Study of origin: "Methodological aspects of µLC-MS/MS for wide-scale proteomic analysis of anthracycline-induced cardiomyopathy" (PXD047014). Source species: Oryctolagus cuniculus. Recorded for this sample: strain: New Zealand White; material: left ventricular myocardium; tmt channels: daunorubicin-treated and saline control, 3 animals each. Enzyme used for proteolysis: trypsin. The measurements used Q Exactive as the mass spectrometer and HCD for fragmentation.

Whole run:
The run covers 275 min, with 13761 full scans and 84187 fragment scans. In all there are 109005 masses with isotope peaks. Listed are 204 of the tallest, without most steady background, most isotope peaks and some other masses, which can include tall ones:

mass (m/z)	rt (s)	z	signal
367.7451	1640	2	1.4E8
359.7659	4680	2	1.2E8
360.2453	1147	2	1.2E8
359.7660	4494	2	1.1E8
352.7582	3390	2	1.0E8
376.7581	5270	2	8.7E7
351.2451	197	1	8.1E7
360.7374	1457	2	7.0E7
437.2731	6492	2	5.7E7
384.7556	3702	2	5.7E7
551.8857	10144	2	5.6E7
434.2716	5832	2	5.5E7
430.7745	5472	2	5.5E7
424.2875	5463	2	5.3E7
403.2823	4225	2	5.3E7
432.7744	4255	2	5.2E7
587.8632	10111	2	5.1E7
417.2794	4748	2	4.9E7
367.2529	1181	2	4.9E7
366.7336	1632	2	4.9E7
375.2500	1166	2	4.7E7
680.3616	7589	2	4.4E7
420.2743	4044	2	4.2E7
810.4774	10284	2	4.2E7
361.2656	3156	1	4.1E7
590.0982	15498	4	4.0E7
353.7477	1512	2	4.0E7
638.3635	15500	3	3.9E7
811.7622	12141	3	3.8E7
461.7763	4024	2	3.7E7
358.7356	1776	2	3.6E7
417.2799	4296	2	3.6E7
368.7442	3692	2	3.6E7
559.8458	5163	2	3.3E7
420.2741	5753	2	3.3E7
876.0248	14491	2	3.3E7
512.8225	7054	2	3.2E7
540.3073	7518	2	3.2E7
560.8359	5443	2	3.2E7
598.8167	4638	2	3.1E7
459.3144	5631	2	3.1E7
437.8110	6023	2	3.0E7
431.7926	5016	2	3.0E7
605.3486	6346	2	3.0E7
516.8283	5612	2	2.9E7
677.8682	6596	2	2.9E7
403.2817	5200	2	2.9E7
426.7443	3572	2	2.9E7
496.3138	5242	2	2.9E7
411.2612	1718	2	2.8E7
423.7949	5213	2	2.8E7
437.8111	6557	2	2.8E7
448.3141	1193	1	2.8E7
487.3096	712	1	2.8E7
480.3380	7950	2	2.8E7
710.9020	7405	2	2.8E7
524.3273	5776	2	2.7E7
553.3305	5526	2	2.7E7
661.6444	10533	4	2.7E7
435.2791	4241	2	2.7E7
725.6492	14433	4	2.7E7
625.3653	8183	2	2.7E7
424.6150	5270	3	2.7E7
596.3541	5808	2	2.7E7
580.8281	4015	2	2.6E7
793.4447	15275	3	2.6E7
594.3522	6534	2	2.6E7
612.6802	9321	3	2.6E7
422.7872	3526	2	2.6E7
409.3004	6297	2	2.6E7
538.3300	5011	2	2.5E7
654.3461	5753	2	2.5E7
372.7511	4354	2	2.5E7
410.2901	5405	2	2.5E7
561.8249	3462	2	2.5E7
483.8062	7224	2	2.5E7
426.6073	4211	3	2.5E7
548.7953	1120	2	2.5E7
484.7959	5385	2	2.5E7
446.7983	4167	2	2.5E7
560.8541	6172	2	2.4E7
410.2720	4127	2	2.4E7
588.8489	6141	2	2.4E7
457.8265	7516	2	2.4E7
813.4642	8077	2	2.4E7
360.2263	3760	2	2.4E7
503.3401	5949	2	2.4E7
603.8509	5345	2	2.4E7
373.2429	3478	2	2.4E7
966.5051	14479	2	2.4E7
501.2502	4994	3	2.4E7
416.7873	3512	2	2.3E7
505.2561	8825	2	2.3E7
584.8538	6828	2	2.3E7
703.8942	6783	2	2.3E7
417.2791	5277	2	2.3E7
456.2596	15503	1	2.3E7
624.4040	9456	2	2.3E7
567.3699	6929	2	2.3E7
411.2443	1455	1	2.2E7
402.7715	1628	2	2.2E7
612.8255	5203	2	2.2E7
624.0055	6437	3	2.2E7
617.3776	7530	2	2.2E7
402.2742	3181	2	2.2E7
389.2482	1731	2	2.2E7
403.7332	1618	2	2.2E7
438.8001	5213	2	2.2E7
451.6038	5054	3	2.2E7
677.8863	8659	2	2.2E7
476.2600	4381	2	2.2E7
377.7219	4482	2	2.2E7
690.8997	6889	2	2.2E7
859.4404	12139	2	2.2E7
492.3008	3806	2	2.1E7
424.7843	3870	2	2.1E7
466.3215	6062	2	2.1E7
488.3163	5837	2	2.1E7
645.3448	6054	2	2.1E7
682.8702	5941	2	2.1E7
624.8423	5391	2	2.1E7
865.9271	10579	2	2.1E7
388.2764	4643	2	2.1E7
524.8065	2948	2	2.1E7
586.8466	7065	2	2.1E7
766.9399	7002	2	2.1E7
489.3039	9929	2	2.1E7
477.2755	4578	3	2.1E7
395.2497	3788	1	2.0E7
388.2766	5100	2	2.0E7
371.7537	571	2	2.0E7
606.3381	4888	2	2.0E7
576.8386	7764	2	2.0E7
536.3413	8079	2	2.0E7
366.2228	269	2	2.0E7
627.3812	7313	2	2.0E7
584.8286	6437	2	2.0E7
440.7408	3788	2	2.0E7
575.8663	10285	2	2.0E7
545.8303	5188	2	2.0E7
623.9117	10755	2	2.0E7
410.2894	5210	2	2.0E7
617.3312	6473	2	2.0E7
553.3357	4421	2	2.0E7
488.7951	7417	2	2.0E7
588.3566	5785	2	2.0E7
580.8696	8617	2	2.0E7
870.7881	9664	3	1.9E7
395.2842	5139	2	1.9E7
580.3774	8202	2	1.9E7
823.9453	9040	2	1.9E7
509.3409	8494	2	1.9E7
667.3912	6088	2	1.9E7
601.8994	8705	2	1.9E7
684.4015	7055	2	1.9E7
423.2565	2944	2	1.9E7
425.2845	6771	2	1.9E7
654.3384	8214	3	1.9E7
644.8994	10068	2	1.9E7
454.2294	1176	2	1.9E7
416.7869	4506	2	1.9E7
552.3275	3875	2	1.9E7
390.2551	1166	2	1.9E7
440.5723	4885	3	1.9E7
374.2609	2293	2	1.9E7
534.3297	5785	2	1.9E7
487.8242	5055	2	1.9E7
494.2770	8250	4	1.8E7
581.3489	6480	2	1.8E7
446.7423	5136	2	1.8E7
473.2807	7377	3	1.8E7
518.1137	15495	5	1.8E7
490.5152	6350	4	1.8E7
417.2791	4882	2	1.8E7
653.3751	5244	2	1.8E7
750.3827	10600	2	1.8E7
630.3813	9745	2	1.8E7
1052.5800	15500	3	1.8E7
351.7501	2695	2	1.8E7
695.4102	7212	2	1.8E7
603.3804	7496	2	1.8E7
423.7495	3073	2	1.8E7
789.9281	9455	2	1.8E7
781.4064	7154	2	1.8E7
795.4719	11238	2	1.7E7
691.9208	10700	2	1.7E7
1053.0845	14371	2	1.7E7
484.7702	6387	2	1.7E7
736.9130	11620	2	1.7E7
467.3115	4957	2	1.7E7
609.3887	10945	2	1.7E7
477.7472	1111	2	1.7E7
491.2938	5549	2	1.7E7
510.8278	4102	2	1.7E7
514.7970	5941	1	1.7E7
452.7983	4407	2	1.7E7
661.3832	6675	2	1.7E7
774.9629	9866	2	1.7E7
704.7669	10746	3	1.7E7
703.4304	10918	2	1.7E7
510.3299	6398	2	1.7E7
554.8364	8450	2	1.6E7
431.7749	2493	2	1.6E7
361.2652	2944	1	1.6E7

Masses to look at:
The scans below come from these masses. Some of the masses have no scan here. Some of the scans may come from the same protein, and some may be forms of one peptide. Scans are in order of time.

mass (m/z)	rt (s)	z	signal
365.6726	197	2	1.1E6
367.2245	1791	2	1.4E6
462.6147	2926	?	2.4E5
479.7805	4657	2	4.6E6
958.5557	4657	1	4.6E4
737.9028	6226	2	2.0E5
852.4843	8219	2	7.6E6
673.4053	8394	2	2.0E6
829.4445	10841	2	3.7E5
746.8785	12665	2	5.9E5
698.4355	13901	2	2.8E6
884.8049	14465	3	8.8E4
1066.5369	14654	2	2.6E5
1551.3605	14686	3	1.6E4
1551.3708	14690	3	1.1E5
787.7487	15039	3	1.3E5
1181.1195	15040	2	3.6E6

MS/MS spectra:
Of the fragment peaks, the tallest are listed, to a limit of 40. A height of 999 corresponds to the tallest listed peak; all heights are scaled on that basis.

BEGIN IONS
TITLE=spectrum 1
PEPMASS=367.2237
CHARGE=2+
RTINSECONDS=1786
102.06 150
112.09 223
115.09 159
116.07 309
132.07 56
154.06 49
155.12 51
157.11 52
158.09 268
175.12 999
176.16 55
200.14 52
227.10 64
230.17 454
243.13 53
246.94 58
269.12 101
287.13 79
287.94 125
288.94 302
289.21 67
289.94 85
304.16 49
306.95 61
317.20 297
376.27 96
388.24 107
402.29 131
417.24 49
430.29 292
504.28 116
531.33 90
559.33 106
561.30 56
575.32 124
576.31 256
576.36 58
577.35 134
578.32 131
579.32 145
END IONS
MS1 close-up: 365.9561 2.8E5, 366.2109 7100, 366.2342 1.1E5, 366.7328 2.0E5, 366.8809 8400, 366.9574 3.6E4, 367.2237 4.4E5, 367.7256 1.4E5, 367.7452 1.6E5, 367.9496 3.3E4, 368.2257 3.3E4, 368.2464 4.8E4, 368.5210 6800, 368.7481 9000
Sequences that fit: no reliable match

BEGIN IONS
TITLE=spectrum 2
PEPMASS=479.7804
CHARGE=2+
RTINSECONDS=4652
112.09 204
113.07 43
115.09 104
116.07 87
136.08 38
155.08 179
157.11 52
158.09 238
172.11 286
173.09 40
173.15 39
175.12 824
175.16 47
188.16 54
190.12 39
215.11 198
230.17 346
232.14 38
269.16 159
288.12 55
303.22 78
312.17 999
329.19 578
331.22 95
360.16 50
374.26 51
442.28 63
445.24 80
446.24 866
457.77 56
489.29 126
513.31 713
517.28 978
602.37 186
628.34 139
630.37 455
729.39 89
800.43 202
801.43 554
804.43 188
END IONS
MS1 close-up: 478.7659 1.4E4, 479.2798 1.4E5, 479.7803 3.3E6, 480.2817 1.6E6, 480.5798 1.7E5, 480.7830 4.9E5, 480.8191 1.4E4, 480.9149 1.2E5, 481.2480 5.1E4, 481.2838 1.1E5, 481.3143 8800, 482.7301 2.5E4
Sequences that fit:
- (+229.16)-TDAIPGR - 99%
Peak labels: 112.09: immonium R-NH3, 155.08: internal PG, 157.11: y1-H2O, 158.09: y1-NH3, 175.12: y1, 215.11: y2-NH3, 230.17: tag ion, 232.14: y2, 303.22: a1, 312.17: y3-NH3, 329.19: y3, 331.22: b1, 442.28: y4, 446.24: b2, 489.29: a3, 513.31: y5, 517.28: b3, 602.37: a4, 628.34: y6, 630.37: b4

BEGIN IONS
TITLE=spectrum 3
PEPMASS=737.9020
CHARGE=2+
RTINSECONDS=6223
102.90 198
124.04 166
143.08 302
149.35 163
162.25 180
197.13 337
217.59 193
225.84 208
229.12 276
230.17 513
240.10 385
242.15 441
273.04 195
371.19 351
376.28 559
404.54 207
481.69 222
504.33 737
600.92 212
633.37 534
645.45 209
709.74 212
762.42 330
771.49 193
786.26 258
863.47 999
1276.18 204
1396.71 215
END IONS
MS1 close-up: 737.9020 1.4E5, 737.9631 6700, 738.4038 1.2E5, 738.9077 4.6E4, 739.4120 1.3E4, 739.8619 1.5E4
Sequences that fit:
- AAVEQLTEEQK(+229.16) - 99%
Peak labels: 143.08: b2, 229.12: internal VE, 230.17: tag ion, 242.15: b3, 371.19: b4, 376.28: y1, 504.33: y2, 633.37: y3, 762.42: y4, 863.47: y5

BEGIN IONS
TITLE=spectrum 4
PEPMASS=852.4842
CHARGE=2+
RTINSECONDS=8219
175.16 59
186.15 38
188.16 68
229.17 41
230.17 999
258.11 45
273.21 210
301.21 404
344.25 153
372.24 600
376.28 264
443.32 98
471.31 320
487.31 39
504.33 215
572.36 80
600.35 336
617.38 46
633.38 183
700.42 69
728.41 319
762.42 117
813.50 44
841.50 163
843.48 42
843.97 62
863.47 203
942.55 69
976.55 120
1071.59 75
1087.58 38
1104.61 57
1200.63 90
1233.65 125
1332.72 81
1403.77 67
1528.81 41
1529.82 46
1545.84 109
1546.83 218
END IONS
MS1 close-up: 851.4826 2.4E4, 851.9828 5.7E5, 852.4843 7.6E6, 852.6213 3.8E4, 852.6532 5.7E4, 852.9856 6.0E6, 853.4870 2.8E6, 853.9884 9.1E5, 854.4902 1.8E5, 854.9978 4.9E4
Relative to scan 3, this peptide measures about 229.16 Da heavier. Shared peaks include that scan's y1, y2, y3, y4 and y5. Shifted by that mass: scan 3's b2 to 372.24, b3 to 471.31, b4 to 600.35.
Sequences that fit:
- (+229.16)-AAVEQLTEEQK(+229.16) - 99%
Peak labels: 230.17: tag ion, 258.11: internal EQ, 273.21: a1, 301.21: b1, 344.25: a2, 372.24: b2, 376.28: y1, 443.32: a3, 471.31: b3, 487.31: y2-NH3, 504.33: y2, 572.36: a4, 600.35: b4, 633.38: y3, 700.42: a5, 728.41: b5, 762.42: y4, 813.50: a6, 841.50: b6, 843.48: precursor-H2O(2+), 843.97: precursor-NH3(2+), 863.47: y5, 942.55: b7, 976.55: y6, 1071.59: b8, 1087.58: y7-NH3, 1104.61: y7, 1200.63: b9, 1233.65: y8, 1332.72: y9, 1403.77: y10

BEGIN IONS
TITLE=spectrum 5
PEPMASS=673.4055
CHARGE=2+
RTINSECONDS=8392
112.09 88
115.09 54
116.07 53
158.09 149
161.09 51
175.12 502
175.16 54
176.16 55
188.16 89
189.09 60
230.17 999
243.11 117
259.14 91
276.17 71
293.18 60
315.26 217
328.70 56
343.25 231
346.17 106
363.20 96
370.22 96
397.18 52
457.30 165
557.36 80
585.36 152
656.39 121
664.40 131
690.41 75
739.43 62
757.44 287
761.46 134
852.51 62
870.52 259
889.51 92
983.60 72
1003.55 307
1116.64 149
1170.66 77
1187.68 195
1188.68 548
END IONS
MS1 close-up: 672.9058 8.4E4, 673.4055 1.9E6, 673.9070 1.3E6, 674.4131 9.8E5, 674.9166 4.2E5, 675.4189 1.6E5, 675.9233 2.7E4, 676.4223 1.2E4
Sequences that fit:
- (+229.16)-LNQATLISTR - 99%
Peak labels: 112.09: immonium R-NH3, 158.09: y1-NH3, 161.09: internal ST-CO, 175.12: y1, 189.09: internal ST, 230.17: tag ion, 243.11: internal NQ, 259.14: y2-NH3, 276.17: y2, 315.26: a1, 343.25: b1, 346.17: y3-NH3, 363.20: y3, 457.30: b2, 557.36: a3, 585.36: b3, 656.39: b4, 664.40: precursor-H2O(2+), 690.41: y6, 739.43: b5-H2O, 757.44: b5, 761.46: y7, 852.51: b6-H2O, 870.52: b6, 889.51: y8, 983.60: b7, 1003.55: y9

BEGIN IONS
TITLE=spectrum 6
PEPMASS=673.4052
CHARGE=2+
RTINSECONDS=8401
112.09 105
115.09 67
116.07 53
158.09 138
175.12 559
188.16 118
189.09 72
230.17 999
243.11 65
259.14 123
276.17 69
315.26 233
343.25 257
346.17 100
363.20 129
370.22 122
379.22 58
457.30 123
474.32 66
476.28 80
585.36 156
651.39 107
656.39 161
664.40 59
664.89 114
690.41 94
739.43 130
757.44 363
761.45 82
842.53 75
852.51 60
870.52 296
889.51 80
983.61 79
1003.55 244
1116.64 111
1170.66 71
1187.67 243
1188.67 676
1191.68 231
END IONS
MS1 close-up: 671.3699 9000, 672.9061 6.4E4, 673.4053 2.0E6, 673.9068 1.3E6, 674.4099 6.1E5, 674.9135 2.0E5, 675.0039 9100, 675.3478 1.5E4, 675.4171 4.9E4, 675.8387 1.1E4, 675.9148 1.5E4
The same precursor as scan 5 and at about the same time. The peaks in common include that scan's b7, y1, y2, y3, y6, y7, y8 and y9.
Sequences that fit:
- (+229.16)-LNQATLISTR - 99%
Peak labels: 112.09: immonium R-NH3, 158.09: y1-NH3, 175.12: y1, 189.09: internal ST, 230.17: tag ion, 243.11: internal NQ, 259.14: y2-NH3, 276.17: y2, 315.26: a1, 343.25: b1, 346.17: y3-NH3, 363.20: y3, 457.30: b2, 476.28: y4, 585.36: b3, 656.39: b4, 664.40: precursor-H2O(2+), 664.89: precursor-NH3(2+), 690.41: y6, 739.43: b5-H2O, 757.44: b5, 761.45: y7, 842.53: a6, 852.51: b6-H2O, 870.52: b6, 889.51: y8, 983.61: b7, 1003.55: y9

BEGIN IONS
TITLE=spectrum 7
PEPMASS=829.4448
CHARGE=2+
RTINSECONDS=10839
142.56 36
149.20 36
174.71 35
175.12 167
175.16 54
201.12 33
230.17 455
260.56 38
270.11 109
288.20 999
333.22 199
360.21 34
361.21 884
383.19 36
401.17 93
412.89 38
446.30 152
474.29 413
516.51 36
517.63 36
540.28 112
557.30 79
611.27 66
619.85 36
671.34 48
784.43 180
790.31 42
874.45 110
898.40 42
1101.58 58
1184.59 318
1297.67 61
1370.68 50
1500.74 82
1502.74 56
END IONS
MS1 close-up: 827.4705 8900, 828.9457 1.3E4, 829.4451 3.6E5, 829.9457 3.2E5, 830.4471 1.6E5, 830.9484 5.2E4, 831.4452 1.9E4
Sequences that fit:
- (+229.16)-MIPTSDLNPGDLR - 99%
Peak labels: 175.12: y1, 230.17: tag ion, 270.11: internal PGD, 288.20: y2, 333.22: a1, 361.21: b1, 383.19: internal PGDL, 401.17: internal PTSD, 446.30: a2, 474.29: b2, 540.28: y5-NH3, 557.30: y5, 784.43: y7, 874.45: b6, 1101.58: b8, 1184.59: y11, 1297.67: y12, 1370.68: b11

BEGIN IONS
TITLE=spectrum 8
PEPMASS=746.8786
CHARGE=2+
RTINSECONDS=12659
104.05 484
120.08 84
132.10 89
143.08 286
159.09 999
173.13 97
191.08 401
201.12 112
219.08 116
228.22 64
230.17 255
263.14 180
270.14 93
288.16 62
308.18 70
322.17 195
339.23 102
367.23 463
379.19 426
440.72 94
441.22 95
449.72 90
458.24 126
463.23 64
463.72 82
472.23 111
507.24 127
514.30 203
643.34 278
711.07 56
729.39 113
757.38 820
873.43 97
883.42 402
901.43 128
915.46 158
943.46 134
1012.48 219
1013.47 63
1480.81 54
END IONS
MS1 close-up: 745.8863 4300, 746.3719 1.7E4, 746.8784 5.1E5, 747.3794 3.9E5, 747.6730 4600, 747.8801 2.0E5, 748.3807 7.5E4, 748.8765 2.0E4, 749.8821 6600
Sequences that fit:
- (+229.16)-HFENWSLSMI - 99%
Peak labels: 104.05: immonium M, 120.08: immonium F, 132.10: y1, 159.09: immonium W, 173.13: internal SL-CO, 191.08: internal SM-CO, 201.12: internal SL, 219.08: internal SM, 230.17: tag ion, 263.14: y2, 270.14: internal SLS-H2O, 288.16: internal SLS, 339.23: a1, 367.23: b1, 463.23: b5-H2O(2+), 463.72: b5-NH3(2+), 472.23: b5(2+), 507.24: b6-NH3(2+), 514.30: b2, 643.34: b3, 729.39: a4, 757.38: b4, 915.46: a5, 943.46: b5, 1012.48: b6-H2O, 1013.47: b6-NH3

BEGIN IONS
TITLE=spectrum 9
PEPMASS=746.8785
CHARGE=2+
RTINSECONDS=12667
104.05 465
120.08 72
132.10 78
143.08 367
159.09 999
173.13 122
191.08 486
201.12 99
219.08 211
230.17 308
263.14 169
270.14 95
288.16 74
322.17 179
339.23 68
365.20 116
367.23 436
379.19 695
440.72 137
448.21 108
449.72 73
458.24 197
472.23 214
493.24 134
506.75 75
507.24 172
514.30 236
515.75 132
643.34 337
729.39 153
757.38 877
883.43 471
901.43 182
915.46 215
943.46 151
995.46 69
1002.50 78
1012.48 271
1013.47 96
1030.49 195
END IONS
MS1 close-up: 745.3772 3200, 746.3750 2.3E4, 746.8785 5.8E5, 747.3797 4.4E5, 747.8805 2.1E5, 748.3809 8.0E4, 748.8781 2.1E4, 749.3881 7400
Same precursor as scan 8 and at about the same time. Recurring here: scan 8's b1, b2, b3, b4, b5, b5(2+), y1 and y2.
Sequences that fit:
- (+229.16)-HFENWSLSMI - 99%
Peak labels: 104.05: immonium M, 120.08: immonium F, 132.10: y1, 159.09: immonium W, 173.13: internal SL-CO, 191.08: internal SM-CO, 201.12: internal SL, 219.08: internal SM, 230.17: tag ion, 263.14: y2, 270.14: internal SLS-H2O, 288.16: internal SLS, 339.23: a1, 367.23: b1, 472.23: b5(2+), 506.75: b6-H2O(2+), 507.24: b6-NH3(2+), 514.30: b2, 515.75: b6(2+), 643.34: b3, 729.39: a4, 757.38: b4, 915.46: a5, 943.46: b5, 1002.50: a6, 1012.48: b6-H2O, 1013.47: b6-NH3, 1030.49: b6

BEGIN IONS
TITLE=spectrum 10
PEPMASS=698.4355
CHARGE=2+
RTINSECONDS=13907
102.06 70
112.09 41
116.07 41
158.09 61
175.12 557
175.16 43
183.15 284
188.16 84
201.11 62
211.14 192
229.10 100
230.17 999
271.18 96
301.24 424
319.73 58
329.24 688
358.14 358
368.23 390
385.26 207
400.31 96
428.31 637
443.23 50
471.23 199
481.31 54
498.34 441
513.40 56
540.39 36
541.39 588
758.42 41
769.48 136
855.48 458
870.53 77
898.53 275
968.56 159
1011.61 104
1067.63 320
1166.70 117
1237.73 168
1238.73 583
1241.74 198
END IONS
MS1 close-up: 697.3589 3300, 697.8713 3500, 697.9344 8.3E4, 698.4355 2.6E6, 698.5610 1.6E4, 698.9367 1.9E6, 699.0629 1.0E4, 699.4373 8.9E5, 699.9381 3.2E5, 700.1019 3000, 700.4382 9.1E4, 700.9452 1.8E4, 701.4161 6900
Sequences that fit:
- (+229.16)-VVLPMELPIR - 99%
Peak labels: 102.06: immonium E, 112.09: immonium R-NH3, 158.09: y1-NH3, 175.12: y1, 183.15: internal LP-CO, 201.11: internal PM-CO, 211.14: internal LP, 229.10: internal PM, 230.17: tag ion, 271.18: y2-NH3, 301.24: a1, 329.24: b1, 358.14: internal PME, 368.23: y3-NH3, 385.26: y3, 400.31: a2, 428.31: b2, 471.23: internal LPME, 481.31: y4-NH3, 498.34: y4, 513.40: a3, 541.39: b3, 758.42: y6, 769.48: b5, 855.48: y7, 870.53: a6, 898.53: b6, 968.56: y8, 1011.61: b7, 1067.63: y9

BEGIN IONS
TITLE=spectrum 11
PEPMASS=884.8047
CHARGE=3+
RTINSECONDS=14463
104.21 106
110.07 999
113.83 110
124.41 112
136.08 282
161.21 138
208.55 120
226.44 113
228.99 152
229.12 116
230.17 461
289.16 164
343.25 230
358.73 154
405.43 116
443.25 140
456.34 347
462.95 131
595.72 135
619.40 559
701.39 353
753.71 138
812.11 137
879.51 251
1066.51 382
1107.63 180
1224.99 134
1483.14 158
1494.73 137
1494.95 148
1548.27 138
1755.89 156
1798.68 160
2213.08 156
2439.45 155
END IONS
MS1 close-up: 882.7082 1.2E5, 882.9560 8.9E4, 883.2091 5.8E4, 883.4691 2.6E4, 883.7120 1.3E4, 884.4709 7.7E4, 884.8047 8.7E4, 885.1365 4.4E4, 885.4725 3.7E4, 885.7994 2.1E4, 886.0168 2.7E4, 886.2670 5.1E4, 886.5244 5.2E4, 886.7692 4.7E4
Sequences that fit:
- (+229.16)-LIYPYVELDLHSYDLGIENR via the M+1 peak - 90%
Peak labels: 110.07: immonium H, 136.08: immonium Y, 229.12: internal VE, 230.17: tag ion, 289.16: y2, 343.25: b1, 456.34: b2, 619.40: b3, 701.39: y6, 879.51: b5, 1066.51: y9, 1107.63: b7

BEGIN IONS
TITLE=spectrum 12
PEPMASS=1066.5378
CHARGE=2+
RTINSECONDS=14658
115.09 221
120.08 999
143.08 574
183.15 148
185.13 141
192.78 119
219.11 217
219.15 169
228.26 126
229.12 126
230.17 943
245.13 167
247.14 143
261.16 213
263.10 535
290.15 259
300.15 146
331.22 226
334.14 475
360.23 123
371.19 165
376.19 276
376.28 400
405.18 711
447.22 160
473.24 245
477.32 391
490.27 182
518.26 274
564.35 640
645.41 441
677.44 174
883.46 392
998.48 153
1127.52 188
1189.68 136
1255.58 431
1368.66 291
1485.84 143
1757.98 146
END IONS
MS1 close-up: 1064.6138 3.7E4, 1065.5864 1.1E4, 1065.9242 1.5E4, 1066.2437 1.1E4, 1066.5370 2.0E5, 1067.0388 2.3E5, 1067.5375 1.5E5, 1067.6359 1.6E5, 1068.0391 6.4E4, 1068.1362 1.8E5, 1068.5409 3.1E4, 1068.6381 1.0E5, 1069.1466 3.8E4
Sequences that fit:
- AAFDIFVLGAEDGC(+45.99)ISTK(+229.16) - 99%
Peak labels: 115.09: a2, 120.08: immonium F, 143.08: b2, 219.11: internal AF, 219.15: internal FV-CO, 229.12: internal DI, 230.17: tag ion, 247.14: internal FV, 261.16: internal IF, 263.10: internal FD, 290.15: b3, 334.14: internal AFD, 360.23: internal IFV, 371.19: internal LGAE, 376.19: internal FDI, 376.28: y1, 405.18: b4, 447.22: internal AFDI, 477.32: y2, 490.27: a5, 518.26: b5, 564.35: y3, 677.44: y4, 883.46: y6, 998.48: y7, 1127.52: y8, 1255.58: y10, 1368.66: y11

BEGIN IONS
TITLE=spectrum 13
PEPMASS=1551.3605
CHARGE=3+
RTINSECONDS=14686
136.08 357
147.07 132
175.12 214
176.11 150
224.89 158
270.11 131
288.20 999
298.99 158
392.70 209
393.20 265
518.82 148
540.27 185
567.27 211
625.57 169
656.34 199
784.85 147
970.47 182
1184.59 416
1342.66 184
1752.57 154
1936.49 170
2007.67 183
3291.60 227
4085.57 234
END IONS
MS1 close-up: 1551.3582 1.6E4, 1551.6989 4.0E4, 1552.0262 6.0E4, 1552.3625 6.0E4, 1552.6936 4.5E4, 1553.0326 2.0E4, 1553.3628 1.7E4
Relative to scan 7, this peptide measures about 2994.18 Da heavier. Recurring here: that scan's y1, y2 and y11.
Sequences that fit:
- (+229.16)-TMGHQWYWSYEYTDYEDLNFDSYMIPTSDLNPGDLR - 60%
Peak labels: 136.08: immonium Y, 175.12: y1, 270.11: internal PGD, 288.20: y2, 392.70: b5(2+), 540.27: y5-NH3, 567.27: b7(2+), 656.34: b4, 970.47: b6, 1184.59: y11

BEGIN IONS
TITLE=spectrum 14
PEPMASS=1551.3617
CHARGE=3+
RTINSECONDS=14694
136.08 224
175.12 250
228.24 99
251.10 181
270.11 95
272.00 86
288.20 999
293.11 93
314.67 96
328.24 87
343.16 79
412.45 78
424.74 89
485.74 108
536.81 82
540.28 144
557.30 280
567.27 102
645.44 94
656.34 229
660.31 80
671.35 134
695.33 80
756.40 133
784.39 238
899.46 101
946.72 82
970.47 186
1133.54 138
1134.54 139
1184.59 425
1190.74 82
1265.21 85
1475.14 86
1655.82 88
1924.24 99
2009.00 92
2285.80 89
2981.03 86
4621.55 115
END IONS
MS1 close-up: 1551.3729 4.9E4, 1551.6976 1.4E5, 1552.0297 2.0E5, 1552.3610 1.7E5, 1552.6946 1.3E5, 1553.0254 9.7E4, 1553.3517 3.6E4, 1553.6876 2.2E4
Against scan 7, this peptide measures about 2994.19 Da heavier. Shared peaks include that scan's y1, y2, y5 and y11.
Sequences that fit:
- (+229.16)-TMGHQWYWSYEYTDYEDLNFDSYMIPTSDLNPGDLR - 90%
Peak labels: 136.08: immonium Y, 175.12: y1, 251.10: internal SY, 270.11: internal PGD, 288.20: y2, 293.11: internal YE, 343.16: internal DLN, 485.74: b6(2+), 540.28: y5-NH3, 557.30: y5, 567.27: b7(2+), 656.34: b4, 660.31: b8(2+), 671.35: y6, 756.40: a5, 784.39: b5, 899.46: y8, 970.47: b6, 1133.54: b7, 1134.54: b7 13C, 1184.59: y11

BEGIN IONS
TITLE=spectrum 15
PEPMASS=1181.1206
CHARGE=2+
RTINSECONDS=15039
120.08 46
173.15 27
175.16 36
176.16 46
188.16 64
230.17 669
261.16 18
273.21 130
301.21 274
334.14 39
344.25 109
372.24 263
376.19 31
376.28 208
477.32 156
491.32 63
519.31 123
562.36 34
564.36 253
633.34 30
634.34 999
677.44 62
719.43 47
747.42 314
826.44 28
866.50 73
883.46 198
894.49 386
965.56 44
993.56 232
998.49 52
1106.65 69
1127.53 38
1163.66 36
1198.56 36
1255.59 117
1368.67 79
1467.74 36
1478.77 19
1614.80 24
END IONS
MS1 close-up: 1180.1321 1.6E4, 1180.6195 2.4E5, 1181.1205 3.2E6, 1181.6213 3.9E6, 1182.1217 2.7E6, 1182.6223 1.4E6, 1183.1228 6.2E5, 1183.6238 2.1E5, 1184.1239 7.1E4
Against scan 12, the neutral mass is about 229.17 Da heavier. The peaks in common include scan 12's y2, y3, y4, y6, y7, y8, y10 and y11. Moved by the same mass: scan 12's b2 to 372.24, b3 to 519.31, b4 to 634.34, b5 to 747.42.
Sequences that fit:
- (+229.16)-AAFDIFVLGAEDGC(+45.99)ISTK(+229.16) - 99%
Peak labels: 120.08: immonium F, 230.17: tag ion, 261.16: internal IF, 273.21: a1, 301.21: b1, 334.14: internal AFD, 344.25: a2, 372.24: b2, 376.19: internal FDI, 376.28: y1, 477.32: y2, 491.32: a3, 519.31: b3, 564.36: y3, 634.34: b4, 677.44: y4, 719.43: a5, 747.42: b5, 826.44: y5, 866.50: a6, 883.46: y6, 894.49: b6, 965.56: a7, 993.56: b7, 998.49: y7, 1106.65: b8, 1127.53: y8, 1163.66: b9, 1198.56: y9, 1255.59: y10, 1368.67: y11, 1467.74: y12, 1478.77: b12, 1614.80: y13

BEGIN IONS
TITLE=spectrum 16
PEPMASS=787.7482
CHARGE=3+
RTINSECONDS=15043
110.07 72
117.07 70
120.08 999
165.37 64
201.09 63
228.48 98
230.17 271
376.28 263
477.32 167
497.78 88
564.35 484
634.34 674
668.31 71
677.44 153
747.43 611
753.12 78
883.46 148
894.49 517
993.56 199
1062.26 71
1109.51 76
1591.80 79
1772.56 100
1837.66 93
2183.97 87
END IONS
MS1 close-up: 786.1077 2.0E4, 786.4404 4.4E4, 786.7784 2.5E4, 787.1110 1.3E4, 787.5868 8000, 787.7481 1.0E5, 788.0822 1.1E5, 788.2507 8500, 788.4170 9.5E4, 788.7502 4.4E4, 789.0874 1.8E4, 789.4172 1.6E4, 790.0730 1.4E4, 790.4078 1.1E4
Same neutral mass as scan 15, in a different charge state and at about the same time. Recurring here: scan 15's b5, b6, b7, y1, y2, y3, y4 and y6.
Sequences that fit:
- (+229.16)-AAFDIFVLGAEDGC(+45.99)ISTK(+229.16) - 99%
Peak labels: 120.08: immonium F, 201.09: internal AE, 230.17: tag ion, 376.28: y1, 477.32: y2, 564.35: y3, 634.34: b4, 677.44: y4, 747.43: b5, 883.46: y6, 894.49: b6, 993.56: b7, 1109.51: y8-H2O

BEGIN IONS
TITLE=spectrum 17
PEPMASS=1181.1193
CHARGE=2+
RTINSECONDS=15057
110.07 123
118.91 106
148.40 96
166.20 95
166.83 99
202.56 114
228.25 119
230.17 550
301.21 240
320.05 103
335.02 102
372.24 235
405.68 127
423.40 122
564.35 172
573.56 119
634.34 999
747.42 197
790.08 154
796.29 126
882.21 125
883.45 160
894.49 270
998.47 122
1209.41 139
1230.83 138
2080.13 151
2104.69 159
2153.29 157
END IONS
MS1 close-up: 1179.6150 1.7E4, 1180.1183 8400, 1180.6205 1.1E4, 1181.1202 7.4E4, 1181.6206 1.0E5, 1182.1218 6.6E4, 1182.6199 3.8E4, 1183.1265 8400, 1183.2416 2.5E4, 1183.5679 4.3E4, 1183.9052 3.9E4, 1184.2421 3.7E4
The same neutral mass as scan 16, at another charge and at about the same time. The peaks in common include that scan's b4, b5, b6, y3 and y6.
Sequences that fit:
- (+229.16)-AAFDIFVLGAEDGC(+45.99)ISTK(+229.16) - 90%
Peak labels: 230.17: tag ion, 301.21: b1, 372.24: b2, 564.35: y3, 634.34: b4, 747.42: b5, 883.45: y6, 894.49: b6

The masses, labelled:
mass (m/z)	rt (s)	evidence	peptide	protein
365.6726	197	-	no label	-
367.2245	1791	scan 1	no label	-
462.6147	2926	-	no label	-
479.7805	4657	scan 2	(+229.16)-TDAIPGR	MT-CO2
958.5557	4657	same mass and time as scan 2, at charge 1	(+229.16)-TDAIPGR	MT-CO2
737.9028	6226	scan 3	AAVEQLTEEQK(+229.16)	TNNC1
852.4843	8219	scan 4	(+229.16)-AAVEQLTEEQK(+229.16)	TNNC1
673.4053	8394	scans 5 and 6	(+229.16)-LNQATLISTR	MT-CO2
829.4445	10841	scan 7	(+229.16)-MIPTSDLNPGDLR	MT-CO2
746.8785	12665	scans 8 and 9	(+229.16)-HFENWSLSMI	MT-CO2
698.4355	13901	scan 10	(+229.16)-VVLPMELPIR	MT-CO2
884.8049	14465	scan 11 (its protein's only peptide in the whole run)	(+229.16)-LIYPYVELDLHSYDLGIENR via the M+1 peak	IDH1 (rests on one peptide)
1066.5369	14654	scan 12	AAFDIFVLGAEDGC(+45.99)ISTK(+229.16)	TNNC1
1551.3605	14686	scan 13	(+229.16)-TMGHQWYWSYEYTDYEDLNFDSYMIPTSDLNPGDLR (uncertain)	MT-CO2, if the peptide is right
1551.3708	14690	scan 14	(+229.16)-TMGHQWYWSYEYTDYEDLNFDSYMIPTSDLNPGDLR	MT-CO2
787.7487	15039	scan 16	(+229.16)-AAFDIFVLGAEDGC(+45.99)ISTK(+229.16)	TNNC1
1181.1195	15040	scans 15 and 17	(+229.16)-AAFDIFVLGAEDGC(+45.99)ISTK(+229.16)	TNNC1

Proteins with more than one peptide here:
- Scans 2, 5, 6, 7, 8, 9, 10 and 14: 6 peptides of Cytochrome c oxidase subunit 2 (MT-CO2, P98049). These scans cover residues 99-134, 142-151, 172-188 and 218-227 of its 227 residues. Scan 13 may belong here too.
- Scans 3, 4, 12, 15, 16 and 17: 2 peptides of Troponin C, slow skeletal and cardiac muscles (TNNC1, P02591). These scans cover residues 7-17 and 22-39 of its 161 residues.